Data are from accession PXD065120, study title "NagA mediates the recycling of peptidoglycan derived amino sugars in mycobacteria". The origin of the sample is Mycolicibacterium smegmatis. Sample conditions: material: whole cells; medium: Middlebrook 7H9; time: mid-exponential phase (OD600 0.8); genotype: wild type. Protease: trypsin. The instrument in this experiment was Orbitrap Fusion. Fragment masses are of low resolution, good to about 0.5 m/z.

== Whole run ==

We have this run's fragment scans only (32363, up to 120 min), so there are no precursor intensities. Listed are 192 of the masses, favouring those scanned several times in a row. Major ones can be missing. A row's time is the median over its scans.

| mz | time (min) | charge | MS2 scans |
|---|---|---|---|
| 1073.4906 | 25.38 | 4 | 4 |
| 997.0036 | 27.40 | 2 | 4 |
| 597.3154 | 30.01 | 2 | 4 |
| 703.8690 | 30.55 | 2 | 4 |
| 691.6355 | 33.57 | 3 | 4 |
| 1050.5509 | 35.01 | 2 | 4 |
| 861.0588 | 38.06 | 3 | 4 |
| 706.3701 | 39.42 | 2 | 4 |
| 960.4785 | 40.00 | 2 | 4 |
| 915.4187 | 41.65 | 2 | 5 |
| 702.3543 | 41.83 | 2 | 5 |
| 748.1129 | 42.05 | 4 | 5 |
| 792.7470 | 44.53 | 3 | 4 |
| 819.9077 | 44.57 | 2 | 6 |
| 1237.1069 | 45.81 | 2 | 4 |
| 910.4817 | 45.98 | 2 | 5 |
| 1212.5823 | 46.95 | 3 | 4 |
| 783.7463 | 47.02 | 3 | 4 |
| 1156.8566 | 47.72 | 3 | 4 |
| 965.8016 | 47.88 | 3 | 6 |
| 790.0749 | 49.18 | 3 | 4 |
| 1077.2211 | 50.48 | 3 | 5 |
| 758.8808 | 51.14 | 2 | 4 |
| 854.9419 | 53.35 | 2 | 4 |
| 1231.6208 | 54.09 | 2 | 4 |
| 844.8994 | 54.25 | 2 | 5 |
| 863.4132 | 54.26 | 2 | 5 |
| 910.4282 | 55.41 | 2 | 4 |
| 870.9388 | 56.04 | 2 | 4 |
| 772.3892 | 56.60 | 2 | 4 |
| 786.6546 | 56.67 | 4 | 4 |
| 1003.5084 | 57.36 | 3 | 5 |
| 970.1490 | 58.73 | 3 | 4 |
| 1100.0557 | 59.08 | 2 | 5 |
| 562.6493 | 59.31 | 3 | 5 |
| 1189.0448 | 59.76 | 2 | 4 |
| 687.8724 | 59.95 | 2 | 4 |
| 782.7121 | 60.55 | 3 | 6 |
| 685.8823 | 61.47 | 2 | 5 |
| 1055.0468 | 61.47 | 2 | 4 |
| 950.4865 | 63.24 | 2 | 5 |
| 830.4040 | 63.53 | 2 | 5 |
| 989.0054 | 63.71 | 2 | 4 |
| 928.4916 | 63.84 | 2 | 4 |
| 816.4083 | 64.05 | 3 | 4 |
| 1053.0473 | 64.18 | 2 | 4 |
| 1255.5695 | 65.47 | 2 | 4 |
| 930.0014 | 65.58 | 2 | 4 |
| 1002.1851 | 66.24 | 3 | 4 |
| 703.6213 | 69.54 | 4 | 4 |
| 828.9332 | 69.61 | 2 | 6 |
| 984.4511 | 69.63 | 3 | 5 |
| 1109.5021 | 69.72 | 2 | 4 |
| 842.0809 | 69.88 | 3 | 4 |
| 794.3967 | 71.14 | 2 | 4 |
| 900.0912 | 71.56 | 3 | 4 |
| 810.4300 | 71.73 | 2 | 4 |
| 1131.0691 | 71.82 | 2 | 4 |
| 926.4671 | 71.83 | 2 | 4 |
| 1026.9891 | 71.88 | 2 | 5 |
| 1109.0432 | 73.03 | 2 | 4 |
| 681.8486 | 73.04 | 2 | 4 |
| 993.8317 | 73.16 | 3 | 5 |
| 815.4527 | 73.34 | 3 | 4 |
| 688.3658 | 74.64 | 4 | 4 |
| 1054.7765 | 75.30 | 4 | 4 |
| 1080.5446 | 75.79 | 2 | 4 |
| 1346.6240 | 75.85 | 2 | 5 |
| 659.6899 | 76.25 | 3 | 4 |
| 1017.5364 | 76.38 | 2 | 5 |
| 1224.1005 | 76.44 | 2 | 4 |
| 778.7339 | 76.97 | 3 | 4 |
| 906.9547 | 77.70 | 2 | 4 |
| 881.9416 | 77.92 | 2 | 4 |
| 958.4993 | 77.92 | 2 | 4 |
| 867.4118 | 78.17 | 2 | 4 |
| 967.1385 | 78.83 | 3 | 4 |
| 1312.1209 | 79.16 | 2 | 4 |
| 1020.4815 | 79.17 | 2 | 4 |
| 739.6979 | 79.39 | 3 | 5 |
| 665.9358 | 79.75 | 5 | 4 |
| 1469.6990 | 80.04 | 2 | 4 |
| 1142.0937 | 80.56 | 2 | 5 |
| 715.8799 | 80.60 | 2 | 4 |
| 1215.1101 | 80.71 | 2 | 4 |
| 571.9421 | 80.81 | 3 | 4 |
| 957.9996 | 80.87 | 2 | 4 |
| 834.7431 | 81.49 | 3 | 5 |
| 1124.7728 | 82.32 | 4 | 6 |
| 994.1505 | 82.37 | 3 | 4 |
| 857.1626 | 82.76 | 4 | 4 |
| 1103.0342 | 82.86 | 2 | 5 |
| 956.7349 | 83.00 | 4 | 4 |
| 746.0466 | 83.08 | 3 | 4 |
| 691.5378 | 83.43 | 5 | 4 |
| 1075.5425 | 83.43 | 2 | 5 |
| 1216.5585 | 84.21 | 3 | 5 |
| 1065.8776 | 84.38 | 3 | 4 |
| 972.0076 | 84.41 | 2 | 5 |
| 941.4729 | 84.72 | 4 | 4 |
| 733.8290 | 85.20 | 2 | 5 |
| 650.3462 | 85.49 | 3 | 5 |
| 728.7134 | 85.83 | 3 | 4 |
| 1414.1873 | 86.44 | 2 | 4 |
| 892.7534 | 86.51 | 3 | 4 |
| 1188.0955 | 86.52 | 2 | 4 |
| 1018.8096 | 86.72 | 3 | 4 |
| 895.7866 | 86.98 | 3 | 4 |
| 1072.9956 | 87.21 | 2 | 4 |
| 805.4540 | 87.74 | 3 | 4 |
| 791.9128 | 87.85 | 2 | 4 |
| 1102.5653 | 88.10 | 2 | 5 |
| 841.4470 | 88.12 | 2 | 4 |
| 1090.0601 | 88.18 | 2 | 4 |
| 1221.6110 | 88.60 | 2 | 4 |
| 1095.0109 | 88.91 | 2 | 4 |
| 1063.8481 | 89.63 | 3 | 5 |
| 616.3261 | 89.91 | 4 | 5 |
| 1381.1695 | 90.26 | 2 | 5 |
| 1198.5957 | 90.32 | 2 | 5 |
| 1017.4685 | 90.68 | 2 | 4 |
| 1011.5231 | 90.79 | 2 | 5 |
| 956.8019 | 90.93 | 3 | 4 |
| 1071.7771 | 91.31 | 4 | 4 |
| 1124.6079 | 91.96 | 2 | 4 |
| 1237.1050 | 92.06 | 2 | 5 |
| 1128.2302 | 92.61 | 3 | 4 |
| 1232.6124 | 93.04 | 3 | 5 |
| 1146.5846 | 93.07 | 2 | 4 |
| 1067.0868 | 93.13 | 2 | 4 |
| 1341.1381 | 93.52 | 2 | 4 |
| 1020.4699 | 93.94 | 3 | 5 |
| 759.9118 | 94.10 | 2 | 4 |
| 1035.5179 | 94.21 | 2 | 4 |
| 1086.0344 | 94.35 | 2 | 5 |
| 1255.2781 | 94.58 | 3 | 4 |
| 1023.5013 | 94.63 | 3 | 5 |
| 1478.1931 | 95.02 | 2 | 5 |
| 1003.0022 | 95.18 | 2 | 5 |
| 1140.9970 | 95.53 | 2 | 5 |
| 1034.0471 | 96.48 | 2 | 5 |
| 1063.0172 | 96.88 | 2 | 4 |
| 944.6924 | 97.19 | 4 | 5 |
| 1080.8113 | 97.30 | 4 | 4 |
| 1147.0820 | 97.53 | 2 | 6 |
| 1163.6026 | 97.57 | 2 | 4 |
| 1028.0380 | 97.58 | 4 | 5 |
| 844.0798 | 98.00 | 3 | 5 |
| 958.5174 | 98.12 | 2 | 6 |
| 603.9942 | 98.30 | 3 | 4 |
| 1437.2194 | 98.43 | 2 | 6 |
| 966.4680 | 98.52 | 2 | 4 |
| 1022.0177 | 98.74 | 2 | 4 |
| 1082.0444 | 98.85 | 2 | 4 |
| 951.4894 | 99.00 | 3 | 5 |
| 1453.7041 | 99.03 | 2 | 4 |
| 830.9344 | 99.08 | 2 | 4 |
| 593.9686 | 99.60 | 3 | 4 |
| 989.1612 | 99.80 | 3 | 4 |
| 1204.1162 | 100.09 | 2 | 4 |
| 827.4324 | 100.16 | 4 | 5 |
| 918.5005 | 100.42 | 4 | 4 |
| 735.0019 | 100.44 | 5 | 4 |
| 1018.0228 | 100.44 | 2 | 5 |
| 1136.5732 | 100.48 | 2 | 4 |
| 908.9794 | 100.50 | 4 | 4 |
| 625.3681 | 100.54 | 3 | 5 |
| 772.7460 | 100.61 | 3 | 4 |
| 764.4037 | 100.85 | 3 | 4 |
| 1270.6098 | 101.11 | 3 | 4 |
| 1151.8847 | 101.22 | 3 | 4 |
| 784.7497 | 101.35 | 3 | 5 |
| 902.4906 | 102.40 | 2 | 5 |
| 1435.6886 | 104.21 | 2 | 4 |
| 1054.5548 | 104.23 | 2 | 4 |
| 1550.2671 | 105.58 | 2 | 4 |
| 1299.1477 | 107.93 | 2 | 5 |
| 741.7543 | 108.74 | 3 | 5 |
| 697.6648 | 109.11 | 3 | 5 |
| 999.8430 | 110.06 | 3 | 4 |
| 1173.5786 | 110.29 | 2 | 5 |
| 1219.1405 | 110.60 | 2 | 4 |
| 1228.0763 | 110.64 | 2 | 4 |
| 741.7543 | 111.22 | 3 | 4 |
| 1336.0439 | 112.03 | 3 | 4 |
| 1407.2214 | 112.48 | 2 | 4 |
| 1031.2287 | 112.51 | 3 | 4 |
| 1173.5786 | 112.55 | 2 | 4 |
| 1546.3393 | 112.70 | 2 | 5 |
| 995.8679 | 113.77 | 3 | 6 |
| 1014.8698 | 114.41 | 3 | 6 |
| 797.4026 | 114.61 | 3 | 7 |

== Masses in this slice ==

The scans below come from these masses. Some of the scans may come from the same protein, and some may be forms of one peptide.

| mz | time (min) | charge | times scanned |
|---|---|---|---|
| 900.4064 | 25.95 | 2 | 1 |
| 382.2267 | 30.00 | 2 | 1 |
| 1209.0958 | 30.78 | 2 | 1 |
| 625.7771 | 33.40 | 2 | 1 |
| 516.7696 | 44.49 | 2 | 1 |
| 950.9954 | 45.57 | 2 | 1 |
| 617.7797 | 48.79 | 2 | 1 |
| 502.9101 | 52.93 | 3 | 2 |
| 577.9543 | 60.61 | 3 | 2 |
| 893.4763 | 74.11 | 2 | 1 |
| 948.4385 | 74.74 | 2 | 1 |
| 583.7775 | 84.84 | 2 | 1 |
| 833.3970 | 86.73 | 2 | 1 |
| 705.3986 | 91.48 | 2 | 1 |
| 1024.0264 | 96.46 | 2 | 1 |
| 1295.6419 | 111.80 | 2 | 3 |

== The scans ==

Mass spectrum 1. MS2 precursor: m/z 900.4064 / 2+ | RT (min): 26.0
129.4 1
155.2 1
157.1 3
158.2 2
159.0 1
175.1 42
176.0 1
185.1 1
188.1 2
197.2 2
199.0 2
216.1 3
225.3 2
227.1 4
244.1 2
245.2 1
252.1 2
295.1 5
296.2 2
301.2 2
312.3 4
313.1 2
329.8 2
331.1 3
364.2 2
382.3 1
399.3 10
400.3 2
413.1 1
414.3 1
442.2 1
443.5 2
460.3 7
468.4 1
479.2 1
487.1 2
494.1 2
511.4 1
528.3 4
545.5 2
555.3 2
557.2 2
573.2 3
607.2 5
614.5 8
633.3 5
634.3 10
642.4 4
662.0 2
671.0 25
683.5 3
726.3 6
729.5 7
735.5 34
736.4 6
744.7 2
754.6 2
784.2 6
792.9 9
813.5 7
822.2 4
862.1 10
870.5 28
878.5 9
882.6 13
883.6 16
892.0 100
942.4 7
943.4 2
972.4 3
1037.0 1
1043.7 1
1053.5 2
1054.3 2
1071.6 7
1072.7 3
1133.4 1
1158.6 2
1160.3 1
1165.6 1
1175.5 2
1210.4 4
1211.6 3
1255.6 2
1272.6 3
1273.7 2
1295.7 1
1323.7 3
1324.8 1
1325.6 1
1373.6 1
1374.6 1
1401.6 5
Ions assigned:
ion	m/z
y1	175.1
y2	312.3
y3	399.3
y4	528.3
y5	642.4
y7	942.4
y8	1071.6
y9^2	614.5
y10^2	671.0
y11^2	735.5
y12^2	792.9
b2	216.1
b3	331.1
b4	460.3
b5	573.2
b6	729.5
b8	972.4
b9	1158.6
b10	1272.6
b11	1401.6
y1-H2O	157.1
y2-NH3	295.1
y8-H2O	1053.5
y10-NH3	1323.7
b2-NH3	199.0
b10-NH3	1255.6
y3 M+1	400.3
y7 M+1	943.4
y8 M+1	1072.7
b10 M+1	1273.7
y10-NH3 M+1	1324.8
Top hit: NTDELRENWNESHR (99%)

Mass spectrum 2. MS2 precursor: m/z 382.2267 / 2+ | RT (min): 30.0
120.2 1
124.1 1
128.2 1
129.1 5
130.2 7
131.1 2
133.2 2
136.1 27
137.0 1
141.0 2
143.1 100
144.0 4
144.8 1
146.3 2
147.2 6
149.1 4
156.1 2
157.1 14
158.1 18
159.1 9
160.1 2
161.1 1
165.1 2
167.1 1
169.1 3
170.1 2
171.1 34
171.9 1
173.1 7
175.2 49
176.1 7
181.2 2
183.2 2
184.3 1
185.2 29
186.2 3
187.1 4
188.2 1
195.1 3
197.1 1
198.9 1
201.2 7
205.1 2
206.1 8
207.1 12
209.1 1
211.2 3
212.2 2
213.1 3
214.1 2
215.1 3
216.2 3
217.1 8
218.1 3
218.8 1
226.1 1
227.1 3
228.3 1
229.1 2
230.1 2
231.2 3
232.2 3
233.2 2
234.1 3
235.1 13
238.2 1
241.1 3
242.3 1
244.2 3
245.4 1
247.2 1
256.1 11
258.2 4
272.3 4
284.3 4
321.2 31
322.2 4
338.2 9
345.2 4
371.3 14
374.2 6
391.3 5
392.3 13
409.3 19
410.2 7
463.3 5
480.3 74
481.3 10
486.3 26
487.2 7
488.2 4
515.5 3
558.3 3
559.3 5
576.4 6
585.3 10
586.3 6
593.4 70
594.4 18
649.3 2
Ions assigned:
ion	m/z
y1	175.2
y2	338.2
y3	409.3
y4	480.3
y5	593.4
b2	171.1
b3	284.3
y1-H2O	157.1
y1-NH3	158.1
y2-NH3	321.2
y3-H2O	391.3
y3-NH3	392.3
y4-NH3	463.3
y5-NH3	576.4
a2	143.1
a3	256.1
immonium Y	136.1
y3 M+1	410.2
y4 M+1	481.3
y5 M+1	594.4
Top hit: AVLAAYR (98%)

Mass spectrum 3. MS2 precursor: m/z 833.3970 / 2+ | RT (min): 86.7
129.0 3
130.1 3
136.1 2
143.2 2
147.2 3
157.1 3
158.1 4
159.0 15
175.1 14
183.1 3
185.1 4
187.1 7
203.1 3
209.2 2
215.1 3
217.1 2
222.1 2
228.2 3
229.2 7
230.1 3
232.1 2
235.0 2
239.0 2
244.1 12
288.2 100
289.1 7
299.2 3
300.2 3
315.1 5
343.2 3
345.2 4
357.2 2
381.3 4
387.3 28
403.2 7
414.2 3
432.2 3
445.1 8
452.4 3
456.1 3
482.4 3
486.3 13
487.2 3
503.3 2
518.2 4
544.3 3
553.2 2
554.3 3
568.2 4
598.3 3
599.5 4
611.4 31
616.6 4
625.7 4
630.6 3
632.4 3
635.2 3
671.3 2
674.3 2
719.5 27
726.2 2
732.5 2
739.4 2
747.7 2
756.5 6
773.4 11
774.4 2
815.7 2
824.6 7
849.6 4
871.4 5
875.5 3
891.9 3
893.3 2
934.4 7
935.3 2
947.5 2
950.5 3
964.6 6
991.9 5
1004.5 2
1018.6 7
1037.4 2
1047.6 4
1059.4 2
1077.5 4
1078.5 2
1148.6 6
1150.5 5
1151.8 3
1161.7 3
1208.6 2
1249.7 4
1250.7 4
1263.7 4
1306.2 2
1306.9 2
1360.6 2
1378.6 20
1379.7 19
Ions assigned:
ion	m/z
y1	175.1
y2	288.2
y3	403.2
y4	518.2
y5	674.3
y6	773.4
y6^2	387.3
y9^2	611.4
y11^2	719.5
b2	229.2
b7	893.3
b9	1148.6
b10	1263.7
b11	1378.6
y1-H2O	157.1
y1-NH3	158.1
y7-NH3	871.4
b11-H2O	1360.6
b4 or y7^2	445.1
immonium W	159.0
y6 M+1	774.4
b11 M+1	1379.7
Top hit: LDTDWFDVRDDLR (99%)

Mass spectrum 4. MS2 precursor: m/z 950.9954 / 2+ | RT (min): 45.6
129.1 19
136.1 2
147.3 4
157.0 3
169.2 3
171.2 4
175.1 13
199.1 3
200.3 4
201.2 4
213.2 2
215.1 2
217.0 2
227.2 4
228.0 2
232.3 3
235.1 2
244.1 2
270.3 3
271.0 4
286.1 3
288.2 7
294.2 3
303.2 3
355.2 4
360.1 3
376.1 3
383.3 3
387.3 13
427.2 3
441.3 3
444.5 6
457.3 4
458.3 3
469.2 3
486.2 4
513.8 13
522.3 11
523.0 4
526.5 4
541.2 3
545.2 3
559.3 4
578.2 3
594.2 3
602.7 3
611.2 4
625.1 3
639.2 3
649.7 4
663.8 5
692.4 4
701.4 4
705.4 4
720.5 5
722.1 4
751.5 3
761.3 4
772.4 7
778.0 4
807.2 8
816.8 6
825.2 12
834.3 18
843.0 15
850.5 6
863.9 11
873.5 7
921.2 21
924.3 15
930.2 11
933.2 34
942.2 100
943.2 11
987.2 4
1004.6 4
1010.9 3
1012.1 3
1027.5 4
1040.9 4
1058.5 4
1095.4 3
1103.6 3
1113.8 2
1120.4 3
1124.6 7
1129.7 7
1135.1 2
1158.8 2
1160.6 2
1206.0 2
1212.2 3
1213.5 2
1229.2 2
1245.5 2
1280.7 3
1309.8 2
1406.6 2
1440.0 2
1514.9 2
Ions assigned:
ion	m/z
y1	175.1
y2	288.2
y3	387.3
y7	772.4
y9^2	522.3
y16^2	843.0
b2	217.0
b11	1129.7
b15	1514.9
b17^2	863.9
y1-H2O	157.0
y2-H2O	270.3
b2-H2O	199.1
b3-H2O	286.1
parent-H2O^2	942.2
Top hit: TDSIAAALDRDGRGDVIR (99%)

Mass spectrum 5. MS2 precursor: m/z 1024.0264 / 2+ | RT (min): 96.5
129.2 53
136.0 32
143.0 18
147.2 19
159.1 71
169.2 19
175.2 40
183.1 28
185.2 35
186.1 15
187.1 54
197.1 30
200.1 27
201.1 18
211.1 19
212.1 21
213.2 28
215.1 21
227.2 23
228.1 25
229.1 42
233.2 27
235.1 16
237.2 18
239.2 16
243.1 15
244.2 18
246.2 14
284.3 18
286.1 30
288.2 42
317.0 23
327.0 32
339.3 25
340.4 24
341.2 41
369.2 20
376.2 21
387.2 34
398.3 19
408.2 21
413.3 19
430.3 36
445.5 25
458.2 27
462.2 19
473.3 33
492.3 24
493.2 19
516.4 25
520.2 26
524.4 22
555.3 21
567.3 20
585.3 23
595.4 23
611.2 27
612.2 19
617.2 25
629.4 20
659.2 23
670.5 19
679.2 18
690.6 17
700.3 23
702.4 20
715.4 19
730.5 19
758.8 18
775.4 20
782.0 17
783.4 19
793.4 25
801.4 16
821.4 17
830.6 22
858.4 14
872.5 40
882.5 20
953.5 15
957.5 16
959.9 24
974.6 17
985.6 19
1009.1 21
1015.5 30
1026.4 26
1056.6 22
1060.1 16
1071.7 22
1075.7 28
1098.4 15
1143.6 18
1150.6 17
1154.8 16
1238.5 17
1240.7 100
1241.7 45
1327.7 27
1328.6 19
Ions assigned:
ion	m/z
y1	175.2
y2	246.2
y4	430.3
y6	659.2
y7	730.5
y8	801.4
y9	872.5
y10	985.6
y11	1056.6
y12	1143.6
y13	1240.7
y14	1327.7
b2	187.1
b3	288.2
b5	458.2
y2-H2O	228.1
y2-NH3	229.1
y4-NH3	413.3
y8-H2O	783.4
b2-H2O	169.2
b6-H2O	555.3
b7-H2O	702.4
a2	159.1
parent-H2O^2	1015.5
y13 M+1	1241.7
y14 M+1	1328.6
Top hit: SVTGLDFSPSAIAAANDLAAR (99%)

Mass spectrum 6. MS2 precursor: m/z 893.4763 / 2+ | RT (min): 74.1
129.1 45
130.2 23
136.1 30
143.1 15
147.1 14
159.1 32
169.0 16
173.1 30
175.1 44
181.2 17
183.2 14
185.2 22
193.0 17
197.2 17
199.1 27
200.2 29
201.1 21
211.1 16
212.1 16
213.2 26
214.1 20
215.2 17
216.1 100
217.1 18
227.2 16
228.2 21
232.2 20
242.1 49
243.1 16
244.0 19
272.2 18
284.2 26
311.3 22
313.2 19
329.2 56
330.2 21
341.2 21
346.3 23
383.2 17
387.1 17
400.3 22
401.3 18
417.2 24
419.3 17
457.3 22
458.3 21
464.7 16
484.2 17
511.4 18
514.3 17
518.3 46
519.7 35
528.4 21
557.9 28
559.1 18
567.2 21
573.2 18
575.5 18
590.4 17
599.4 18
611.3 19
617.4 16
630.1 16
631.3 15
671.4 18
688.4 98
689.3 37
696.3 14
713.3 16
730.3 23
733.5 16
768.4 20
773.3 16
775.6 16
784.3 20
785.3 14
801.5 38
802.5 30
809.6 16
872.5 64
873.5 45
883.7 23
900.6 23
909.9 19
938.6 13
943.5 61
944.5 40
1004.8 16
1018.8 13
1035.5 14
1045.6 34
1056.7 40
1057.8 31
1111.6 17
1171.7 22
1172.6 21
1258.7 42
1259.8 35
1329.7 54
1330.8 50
Ions assigned:
ion	m/z
y1	175.1
y3	417.2
y4	518.3
y6	688.4
y7	801.5
y8	872.5
y9	943.5
y10	1056.7
y11	1171.7
y12	1258.7
y12^2	630.1
y13	1329.7
b2	216.1
b3	329.2
b4	457.3
b5	528.4
b7	730.3
b2-NH3	199.1
b3-H2O	311.3
b5-NH3	511.4
b7-NH3	713.3
y6 M+1	689.3
y8 M+1	873.5
y9 M+1	944.5
y10 M+1	1057.8
y12 M+1	1259.8
y13 M+1	1330.8
Top hit: TNLQASDLAALGITNQR (99%)

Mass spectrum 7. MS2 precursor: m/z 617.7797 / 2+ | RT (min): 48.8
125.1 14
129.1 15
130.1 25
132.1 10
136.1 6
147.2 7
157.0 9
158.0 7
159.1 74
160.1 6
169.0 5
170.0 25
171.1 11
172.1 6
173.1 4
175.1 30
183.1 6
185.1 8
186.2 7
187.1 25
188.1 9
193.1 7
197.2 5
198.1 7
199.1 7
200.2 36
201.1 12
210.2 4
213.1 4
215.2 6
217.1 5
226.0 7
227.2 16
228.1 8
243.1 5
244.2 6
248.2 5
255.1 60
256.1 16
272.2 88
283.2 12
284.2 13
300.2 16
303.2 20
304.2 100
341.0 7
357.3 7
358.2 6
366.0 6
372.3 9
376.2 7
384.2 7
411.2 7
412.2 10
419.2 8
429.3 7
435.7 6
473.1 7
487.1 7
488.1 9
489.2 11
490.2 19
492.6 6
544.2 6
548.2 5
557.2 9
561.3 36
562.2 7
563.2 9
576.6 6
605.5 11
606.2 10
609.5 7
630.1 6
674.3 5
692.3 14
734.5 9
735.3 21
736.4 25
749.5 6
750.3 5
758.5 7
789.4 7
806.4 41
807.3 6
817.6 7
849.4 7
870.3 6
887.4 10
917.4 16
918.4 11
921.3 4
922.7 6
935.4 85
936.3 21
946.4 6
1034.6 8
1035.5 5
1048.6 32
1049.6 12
Ions assigned:
ion	m/z
y1	175.1
y2	304.2
y3	419.2
y4	490.2
y5	561.3
y6	692.3
y7	806.4
y8	935.4
y9	1048.6
b2	300.2
b3	429.3
y7-NH3	789.4
y8-H2O	917.4
b3-H2O	411.2
a2	272.2
y5 M+1	562.2
y7 M+1	807.3
y8 M+1	936.3
y9 M+1	1049.6
Top hit: WLENMAADER (99%)

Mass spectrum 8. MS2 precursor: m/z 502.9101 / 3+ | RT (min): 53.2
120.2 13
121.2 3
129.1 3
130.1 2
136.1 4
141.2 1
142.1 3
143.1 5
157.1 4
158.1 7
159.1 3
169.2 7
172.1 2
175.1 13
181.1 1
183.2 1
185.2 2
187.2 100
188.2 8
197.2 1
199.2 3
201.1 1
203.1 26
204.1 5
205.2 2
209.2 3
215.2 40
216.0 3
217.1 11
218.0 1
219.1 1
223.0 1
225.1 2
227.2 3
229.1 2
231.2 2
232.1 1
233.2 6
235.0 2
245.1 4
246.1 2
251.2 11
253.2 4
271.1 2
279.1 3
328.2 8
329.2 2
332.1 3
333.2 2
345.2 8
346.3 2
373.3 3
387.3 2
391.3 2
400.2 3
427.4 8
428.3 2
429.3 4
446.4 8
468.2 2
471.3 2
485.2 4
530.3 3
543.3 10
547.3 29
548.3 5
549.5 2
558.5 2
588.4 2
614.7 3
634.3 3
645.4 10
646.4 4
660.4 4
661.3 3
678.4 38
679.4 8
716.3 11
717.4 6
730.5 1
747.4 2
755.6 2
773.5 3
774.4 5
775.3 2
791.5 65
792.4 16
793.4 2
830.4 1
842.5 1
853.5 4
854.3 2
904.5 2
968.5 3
Ions assigned:
ion	m/z
y1	175.1
y3	345.2
y5	588.4
y6	645.4
y7	716.3
y8	853.5
y8^2	427.4
y9	968.5
b2	279.1
b6	791.5
y1-H2O	157.1
y1-NH3	158.1
a2	251.2
y6 M+1	646.4
y7 M+1	717.4
b6 M+1	792.4
y8 M+1	854.3
Top hit: FMIFDHAGNEVAR (99%)

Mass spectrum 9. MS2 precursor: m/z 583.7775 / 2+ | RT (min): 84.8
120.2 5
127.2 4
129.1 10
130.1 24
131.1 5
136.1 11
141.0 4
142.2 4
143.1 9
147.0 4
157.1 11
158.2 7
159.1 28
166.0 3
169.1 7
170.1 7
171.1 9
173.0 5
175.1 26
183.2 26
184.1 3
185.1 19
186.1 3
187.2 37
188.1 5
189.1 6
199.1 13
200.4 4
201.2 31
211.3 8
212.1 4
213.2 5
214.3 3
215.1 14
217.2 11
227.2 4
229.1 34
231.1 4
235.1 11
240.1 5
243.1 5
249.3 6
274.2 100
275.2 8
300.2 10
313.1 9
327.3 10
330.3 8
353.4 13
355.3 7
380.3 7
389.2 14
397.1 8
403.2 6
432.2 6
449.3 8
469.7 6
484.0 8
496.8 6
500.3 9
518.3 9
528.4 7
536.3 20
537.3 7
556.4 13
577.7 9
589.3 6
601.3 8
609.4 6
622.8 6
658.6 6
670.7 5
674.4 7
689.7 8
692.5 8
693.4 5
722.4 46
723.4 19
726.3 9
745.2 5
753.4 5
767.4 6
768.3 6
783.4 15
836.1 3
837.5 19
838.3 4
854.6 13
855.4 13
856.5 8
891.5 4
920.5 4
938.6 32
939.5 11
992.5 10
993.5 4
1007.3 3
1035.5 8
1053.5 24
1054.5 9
Against scan 3, this peptide measures about 499.24 Da lighter. Recurring here: scan 3's b2 and y1. Shifted by that mass: scan 3's y6 to 274.2 (y2 here).
Ions assigned:
ion	m/z
y1	175.1
y2	274.2
y3	389.2
y4	536.3
y5	722.4
y6	837.5
y7	938.6
y8	1053.5
b2	229.1
b8	992.5
y1-H2O	157.1
y7-H2O	920.5
a2	201.2
y4-H2O or y8-H2O^2	518.3
immonium F	120.2
immonium W	159.1
y4 M+1	537.3
y5 M+1	723.4
y6 M+1	838.3
y7 M+1	939.5
b8 M+1	993.5
y8 M+1	1054.5
Top hit: LDTDWFDVR (99%)

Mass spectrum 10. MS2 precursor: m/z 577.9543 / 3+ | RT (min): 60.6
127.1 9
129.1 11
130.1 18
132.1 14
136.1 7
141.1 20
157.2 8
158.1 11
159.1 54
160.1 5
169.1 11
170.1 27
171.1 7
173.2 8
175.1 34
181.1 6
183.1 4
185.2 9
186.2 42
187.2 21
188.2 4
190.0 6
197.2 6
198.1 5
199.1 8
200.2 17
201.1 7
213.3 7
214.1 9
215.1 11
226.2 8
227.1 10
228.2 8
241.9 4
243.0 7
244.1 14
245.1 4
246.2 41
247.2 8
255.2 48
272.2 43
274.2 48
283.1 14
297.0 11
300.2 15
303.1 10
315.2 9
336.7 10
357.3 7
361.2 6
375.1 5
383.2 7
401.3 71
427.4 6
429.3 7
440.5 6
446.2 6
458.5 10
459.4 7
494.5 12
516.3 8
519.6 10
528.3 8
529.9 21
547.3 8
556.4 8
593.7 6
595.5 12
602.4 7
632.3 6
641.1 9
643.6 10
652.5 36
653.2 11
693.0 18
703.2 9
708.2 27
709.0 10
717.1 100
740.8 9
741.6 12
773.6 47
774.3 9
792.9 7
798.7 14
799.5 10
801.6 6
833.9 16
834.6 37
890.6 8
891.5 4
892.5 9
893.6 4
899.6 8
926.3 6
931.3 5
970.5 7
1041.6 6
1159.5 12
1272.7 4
Compared with scan 7, this peptide measures about 497.30 Da heavier. Recurring here: scan 7's b2, b3 and y1. Moved by the same mass: that scan's y2 to 801.6 (y6 here).
Ions assigned:
ion	m/z
y1	175.1
y2	274.2
y4	516.3
y5^2	336.7
y6	801.6
y8^2	494.5
y9^2	529.9
y10^2	595.5
y11^2	652.5
y12^2	717.1
y13^2	773.6
b2	300.2
b3	429.3
b8	931.3
y1-H2O	157.2
y1-NH3	158.1
y8-NH3	970.5
y11-H2O^2	643.6
a2	272.2
a3 or y6^2	401.3
immonium W	159.1
Top hit: WLENMAADERIEVR (99%)

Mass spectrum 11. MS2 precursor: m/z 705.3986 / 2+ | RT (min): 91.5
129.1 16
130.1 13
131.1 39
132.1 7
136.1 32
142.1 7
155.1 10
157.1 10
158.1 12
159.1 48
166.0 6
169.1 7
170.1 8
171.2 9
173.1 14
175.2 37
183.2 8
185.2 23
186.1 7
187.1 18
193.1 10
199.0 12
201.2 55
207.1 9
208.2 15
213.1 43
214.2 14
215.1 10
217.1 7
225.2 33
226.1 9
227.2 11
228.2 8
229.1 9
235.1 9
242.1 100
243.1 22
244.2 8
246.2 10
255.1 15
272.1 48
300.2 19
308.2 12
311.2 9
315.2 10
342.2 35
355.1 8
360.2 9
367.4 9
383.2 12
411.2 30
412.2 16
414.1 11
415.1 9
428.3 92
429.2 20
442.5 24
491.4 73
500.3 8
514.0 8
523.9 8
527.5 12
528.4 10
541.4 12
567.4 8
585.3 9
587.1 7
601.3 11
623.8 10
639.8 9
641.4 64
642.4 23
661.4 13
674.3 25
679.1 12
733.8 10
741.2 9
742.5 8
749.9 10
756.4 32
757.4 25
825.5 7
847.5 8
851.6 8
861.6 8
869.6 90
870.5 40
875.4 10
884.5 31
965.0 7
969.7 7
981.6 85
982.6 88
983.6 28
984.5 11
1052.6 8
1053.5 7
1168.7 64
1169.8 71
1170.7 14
Ions assigned:
ion	m/z
y1	175.2
y5	527.5
y6	641.4
y7	756.4
y8	869.6
y9	982.6
y10	1168.7
b2	242.1
b4	541.4
y8-H2O	851.6
b2-NH3	225.2
b3-NH3	411.2
y4 or b3	428.3
immonium W	159.1
y6 M+1	642.4
y8 M+1	870.5
y9 M+1	983.6
Top hit: IQWILDNVPGVR (99%)

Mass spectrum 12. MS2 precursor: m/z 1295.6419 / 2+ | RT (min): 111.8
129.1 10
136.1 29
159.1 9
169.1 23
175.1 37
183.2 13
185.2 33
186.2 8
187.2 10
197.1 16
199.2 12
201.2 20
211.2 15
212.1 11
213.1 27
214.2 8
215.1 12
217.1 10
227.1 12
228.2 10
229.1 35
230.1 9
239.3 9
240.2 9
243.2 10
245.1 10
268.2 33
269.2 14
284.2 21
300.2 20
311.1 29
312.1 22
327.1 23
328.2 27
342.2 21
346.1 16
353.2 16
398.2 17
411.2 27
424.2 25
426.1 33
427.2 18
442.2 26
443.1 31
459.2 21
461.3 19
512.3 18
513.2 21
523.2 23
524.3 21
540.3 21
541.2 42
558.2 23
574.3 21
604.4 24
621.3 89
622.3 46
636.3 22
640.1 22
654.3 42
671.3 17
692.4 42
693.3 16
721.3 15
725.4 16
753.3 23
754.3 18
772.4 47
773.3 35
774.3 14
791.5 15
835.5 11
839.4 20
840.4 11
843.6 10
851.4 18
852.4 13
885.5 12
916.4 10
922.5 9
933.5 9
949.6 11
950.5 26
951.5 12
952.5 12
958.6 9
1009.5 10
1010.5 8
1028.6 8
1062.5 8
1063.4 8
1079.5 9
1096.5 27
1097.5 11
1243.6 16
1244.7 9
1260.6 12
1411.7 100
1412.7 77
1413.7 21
Ions assigned:
ion	m/z
y1	175.1
y3	524.3
y4	621.3
y5	692.4
y6	839.4
y7	952.5
y8	1009.5
y9	1096.5
y10	1243.6
y12	1411.7
b2	213.1
b3	328.2
b4	443.1
b7	671.3
b9	933.5
y9-NH3	1079.5
b5-NH3	540.3
b7-NH3	654.3
b8-NH3	753.3
b9-NH3	916.4
b10-H2O	1062.5
b10-NH3	1063.4
a2	185.2
a3	300.2
immonium Y	136.1
immonium W	159.1
y4 M+1	622.3
y5 M+1	693.3
y6 M+1	840.4
y8 M+1	1010.5
y9 M+1	1097.5
y10 M+1	1244.7
y12 M+1	1412.7
Top hit: LVDDNGGVYFVPAFSGLFAPYWR (99%)

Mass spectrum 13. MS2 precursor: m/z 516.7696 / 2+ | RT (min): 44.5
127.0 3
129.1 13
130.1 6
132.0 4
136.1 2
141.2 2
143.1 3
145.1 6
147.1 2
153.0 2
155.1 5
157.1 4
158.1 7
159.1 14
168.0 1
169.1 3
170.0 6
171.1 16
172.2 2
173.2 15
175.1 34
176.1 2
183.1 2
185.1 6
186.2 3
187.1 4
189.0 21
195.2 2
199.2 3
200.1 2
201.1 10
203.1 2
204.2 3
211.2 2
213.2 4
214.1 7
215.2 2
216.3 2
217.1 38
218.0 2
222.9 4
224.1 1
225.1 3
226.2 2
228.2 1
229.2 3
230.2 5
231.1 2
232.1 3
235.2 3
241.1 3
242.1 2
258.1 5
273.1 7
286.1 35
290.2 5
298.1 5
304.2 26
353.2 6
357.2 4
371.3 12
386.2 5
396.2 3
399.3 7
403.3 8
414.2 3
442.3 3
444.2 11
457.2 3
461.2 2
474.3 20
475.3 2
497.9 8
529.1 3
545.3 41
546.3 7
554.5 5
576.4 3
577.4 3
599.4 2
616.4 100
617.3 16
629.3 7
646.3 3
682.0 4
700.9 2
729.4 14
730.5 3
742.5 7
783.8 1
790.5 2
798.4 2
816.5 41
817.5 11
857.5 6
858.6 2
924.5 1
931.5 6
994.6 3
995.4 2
Ions assigned:
ion	m/z
y1	175.1
y2	290.2
y3	403.3
y4	474.3
y5	545.3
y6	616.4
y7	729.4
y8	816.5
y9	931.5
b2	217.1
b3	304.2
y1-H2O	157.1
y1-NH3	158.1
y3-NH3	386.2
y6-NH3	599.4
y8-H2O	798.4
b2-H2O	199.2
b3-H2O	286.1
b4-H2O	399.3
a2	189.0
y4 M+1	475.3
y5 M+1	546.3
y6 M+1	617.3
y7 M+1	730.5
y8 M+1	817.5
Top hit: TDSIAAALDR (99%)

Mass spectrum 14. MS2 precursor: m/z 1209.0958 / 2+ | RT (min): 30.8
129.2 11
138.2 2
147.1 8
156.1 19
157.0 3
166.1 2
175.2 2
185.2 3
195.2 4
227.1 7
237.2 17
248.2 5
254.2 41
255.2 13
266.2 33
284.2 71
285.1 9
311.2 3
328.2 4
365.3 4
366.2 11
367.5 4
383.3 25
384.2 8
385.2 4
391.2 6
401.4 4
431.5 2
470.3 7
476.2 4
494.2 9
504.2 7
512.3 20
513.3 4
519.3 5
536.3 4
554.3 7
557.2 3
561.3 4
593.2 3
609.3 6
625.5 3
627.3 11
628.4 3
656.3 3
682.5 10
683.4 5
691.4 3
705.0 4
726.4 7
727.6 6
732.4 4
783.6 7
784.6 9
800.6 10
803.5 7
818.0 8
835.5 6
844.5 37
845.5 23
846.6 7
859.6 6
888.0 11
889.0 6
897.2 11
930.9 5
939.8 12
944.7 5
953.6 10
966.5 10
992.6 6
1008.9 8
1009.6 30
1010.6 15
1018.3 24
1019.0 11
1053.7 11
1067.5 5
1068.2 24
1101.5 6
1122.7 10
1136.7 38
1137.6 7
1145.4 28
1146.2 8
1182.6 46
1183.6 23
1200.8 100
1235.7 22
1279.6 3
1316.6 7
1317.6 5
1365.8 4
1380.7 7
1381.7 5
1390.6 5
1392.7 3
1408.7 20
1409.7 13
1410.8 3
Ions assigned:
ion	m/z
y1	147.1
y2	284.2
y3	383.3
y4	512.3
y5	625.5
y6	682.5
y7	783.6
y9	1009.6
y11	1235.7
y13^2	726.4
b2	254.2
b3	391.2
b4	504.2
b5	561.3
b7	732.4
b8	803.5
b9	966.5
b10	1053.7
b11	1182.6
b12	1279.6
b13	1408.7
b15^2	818.0
b17^2	897.2
b18^2	953.6
b19^2	1018.3
y2-H2O	266.2
y3-H2O	365.3
y3-NH3	366.2
y4-H2O	494.2
y9-NH3	992.6
b2-NH3	237.2
b13-H2O	1390.6
a13	1380.7
a1 or y1-H2O	129.2
y3 M+1	384.2
y4 M+1	513.3
y6 M+1	683.4
y9 M+1	1010.6
b11 M+1	1183.6
b13 M+1	1409.7
Top hit: RPHIGGNAYSEPEPETGIEVHK (99%)

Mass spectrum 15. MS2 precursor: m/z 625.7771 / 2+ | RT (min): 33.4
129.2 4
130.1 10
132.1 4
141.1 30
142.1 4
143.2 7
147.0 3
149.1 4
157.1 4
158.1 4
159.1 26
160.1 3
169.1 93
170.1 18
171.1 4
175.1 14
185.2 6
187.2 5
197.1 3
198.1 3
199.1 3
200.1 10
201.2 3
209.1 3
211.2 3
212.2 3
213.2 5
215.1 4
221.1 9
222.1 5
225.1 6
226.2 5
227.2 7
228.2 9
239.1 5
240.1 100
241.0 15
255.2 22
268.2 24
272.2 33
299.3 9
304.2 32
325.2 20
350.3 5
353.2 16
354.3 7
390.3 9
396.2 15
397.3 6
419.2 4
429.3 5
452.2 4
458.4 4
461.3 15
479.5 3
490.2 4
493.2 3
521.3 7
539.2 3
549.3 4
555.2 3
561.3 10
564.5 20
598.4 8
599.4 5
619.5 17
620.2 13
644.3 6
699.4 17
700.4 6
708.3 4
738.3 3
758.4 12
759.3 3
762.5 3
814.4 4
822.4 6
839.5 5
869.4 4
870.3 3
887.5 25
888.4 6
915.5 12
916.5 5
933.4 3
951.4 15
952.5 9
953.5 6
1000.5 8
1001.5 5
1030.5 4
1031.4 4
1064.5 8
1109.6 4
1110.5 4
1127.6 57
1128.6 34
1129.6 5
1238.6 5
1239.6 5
Compared with scan 7, the neutral mass is about 15.99 Da heavier. Shared peaks include scan 7's b3, y1, y2, y3, y4 and y5. Moved by the same mass: scan 7's y6 to 708.3, y7 to 822.4, y8 to 951.4, y9 to 1064.5.
Ions assigned:
ion	m/z
y1	175.1
y2	304.2
y3	419.2
y4	490.2
y5	561.3
y6	708.3
y7	822.4
y8	951.4
y9	1064.5
b3	429.3
y1-H2O	157.1
y8-H2O	933.4
b7-H2O	814.4
a2	272.2
y8 M+1	952.5
Top hit: WLENM[Oxidation]AADER (90%)

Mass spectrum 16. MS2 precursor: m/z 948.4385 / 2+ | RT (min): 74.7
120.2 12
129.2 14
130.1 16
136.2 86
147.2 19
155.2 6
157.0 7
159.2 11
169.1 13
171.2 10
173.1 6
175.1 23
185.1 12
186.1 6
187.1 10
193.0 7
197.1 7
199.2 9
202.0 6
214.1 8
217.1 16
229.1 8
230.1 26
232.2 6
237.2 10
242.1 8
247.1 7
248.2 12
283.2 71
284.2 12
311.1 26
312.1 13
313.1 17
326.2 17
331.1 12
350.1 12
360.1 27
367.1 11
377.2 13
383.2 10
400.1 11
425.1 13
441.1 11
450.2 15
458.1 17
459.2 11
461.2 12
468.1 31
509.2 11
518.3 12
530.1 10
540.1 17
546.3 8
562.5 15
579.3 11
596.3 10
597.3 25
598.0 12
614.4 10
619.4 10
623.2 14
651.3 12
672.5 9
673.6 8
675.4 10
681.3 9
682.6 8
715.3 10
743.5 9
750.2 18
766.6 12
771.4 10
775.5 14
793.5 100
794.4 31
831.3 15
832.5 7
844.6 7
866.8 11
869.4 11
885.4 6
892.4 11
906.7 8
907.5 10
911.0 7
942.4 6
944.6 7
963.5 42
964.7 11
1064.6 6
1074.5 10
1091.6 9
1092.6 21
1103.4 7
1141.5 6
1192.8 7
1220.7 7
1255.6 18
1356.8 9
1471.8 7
Ions assigned:
ion	m/z
y1	147.2
y2	248.2
y4	468.1
y5	597.3
y7	793.5
y9	963.5
y10	1092.6
y11	1255.6
y13	1471.8
b2	311.1
b3	425.1
b4	540.1
b9	1103.4
y1-H2O	129.2
y1-NH3	130.1
y2-H2O	230.1
y4-H2O	450.2
y5-H2O	579.3
b5-H2O	623.2
a2	283.2
immonium F	120.2
y7 M+1	794.4
y9 M+1	964.7
Top hit: YFNDTYEGLPVEGYTK (99%)

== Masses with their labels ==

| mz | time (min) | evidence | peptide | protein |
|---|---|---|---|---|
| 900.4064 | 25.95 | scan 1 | NTDELRENWNESHR | glpK |
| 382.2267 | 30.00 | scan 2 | AVLAAYR | glf |
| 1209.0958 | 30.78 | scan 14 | RPHIGGNAYSEPEPETGIEVHK | glf |
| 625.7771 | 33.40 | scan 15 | WLENM[Oxidation]AADER | glf |
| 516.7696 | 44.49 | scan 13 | TDSIAAALDR | glpK |
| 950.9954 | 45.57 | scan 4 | TDSIAAALDRDGRGDVIR | glpK |
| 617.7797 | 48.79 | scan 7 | WLENMAADER | glf |
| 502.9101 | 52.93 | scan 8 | FMIFDHAGNEVAR | glpK |
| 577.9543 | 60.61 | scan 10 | WLENMAADERIEVR | glf |
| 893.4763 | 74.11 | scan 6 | TNLQASDLAALGITNQR | a variant or close relative of glpK |
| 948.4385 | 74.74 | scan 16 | YFNDTYEGLPVEGYTK | glf |
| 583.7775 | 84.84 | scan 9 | LDTDWFDVR | glf |
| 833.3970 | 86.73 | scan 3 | LDTDWFDVRDDLR | glf |
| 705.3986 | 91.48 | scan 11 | IQWILDNVPGVR | a variant or close relative of glpK |
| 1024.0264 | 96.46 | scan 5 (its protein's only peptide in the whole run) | SVTGLDFSPSAIAAANDLAAR | Methyltransferase type 11 (I7FWK6) (rests on one peptide) |
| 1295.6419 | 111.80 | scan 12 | LVDDNGGVYFVPAFSGLFAPYWR | glpK |

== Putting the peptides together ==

- Scans 1, 4, 6, 8, 11, 12 and 13: 7 peptides of Glycerol kinase (glpK, I7FVN6) or of its close relatives.
- Scans 2, 3, 7, 9, 10, 14, 15 and 16: 7 peptides of UDP-galactopyranose mutase (glf, I7GAR6). These scans cover residues 49-70, 200-242 and 346-352 of its 412 residues.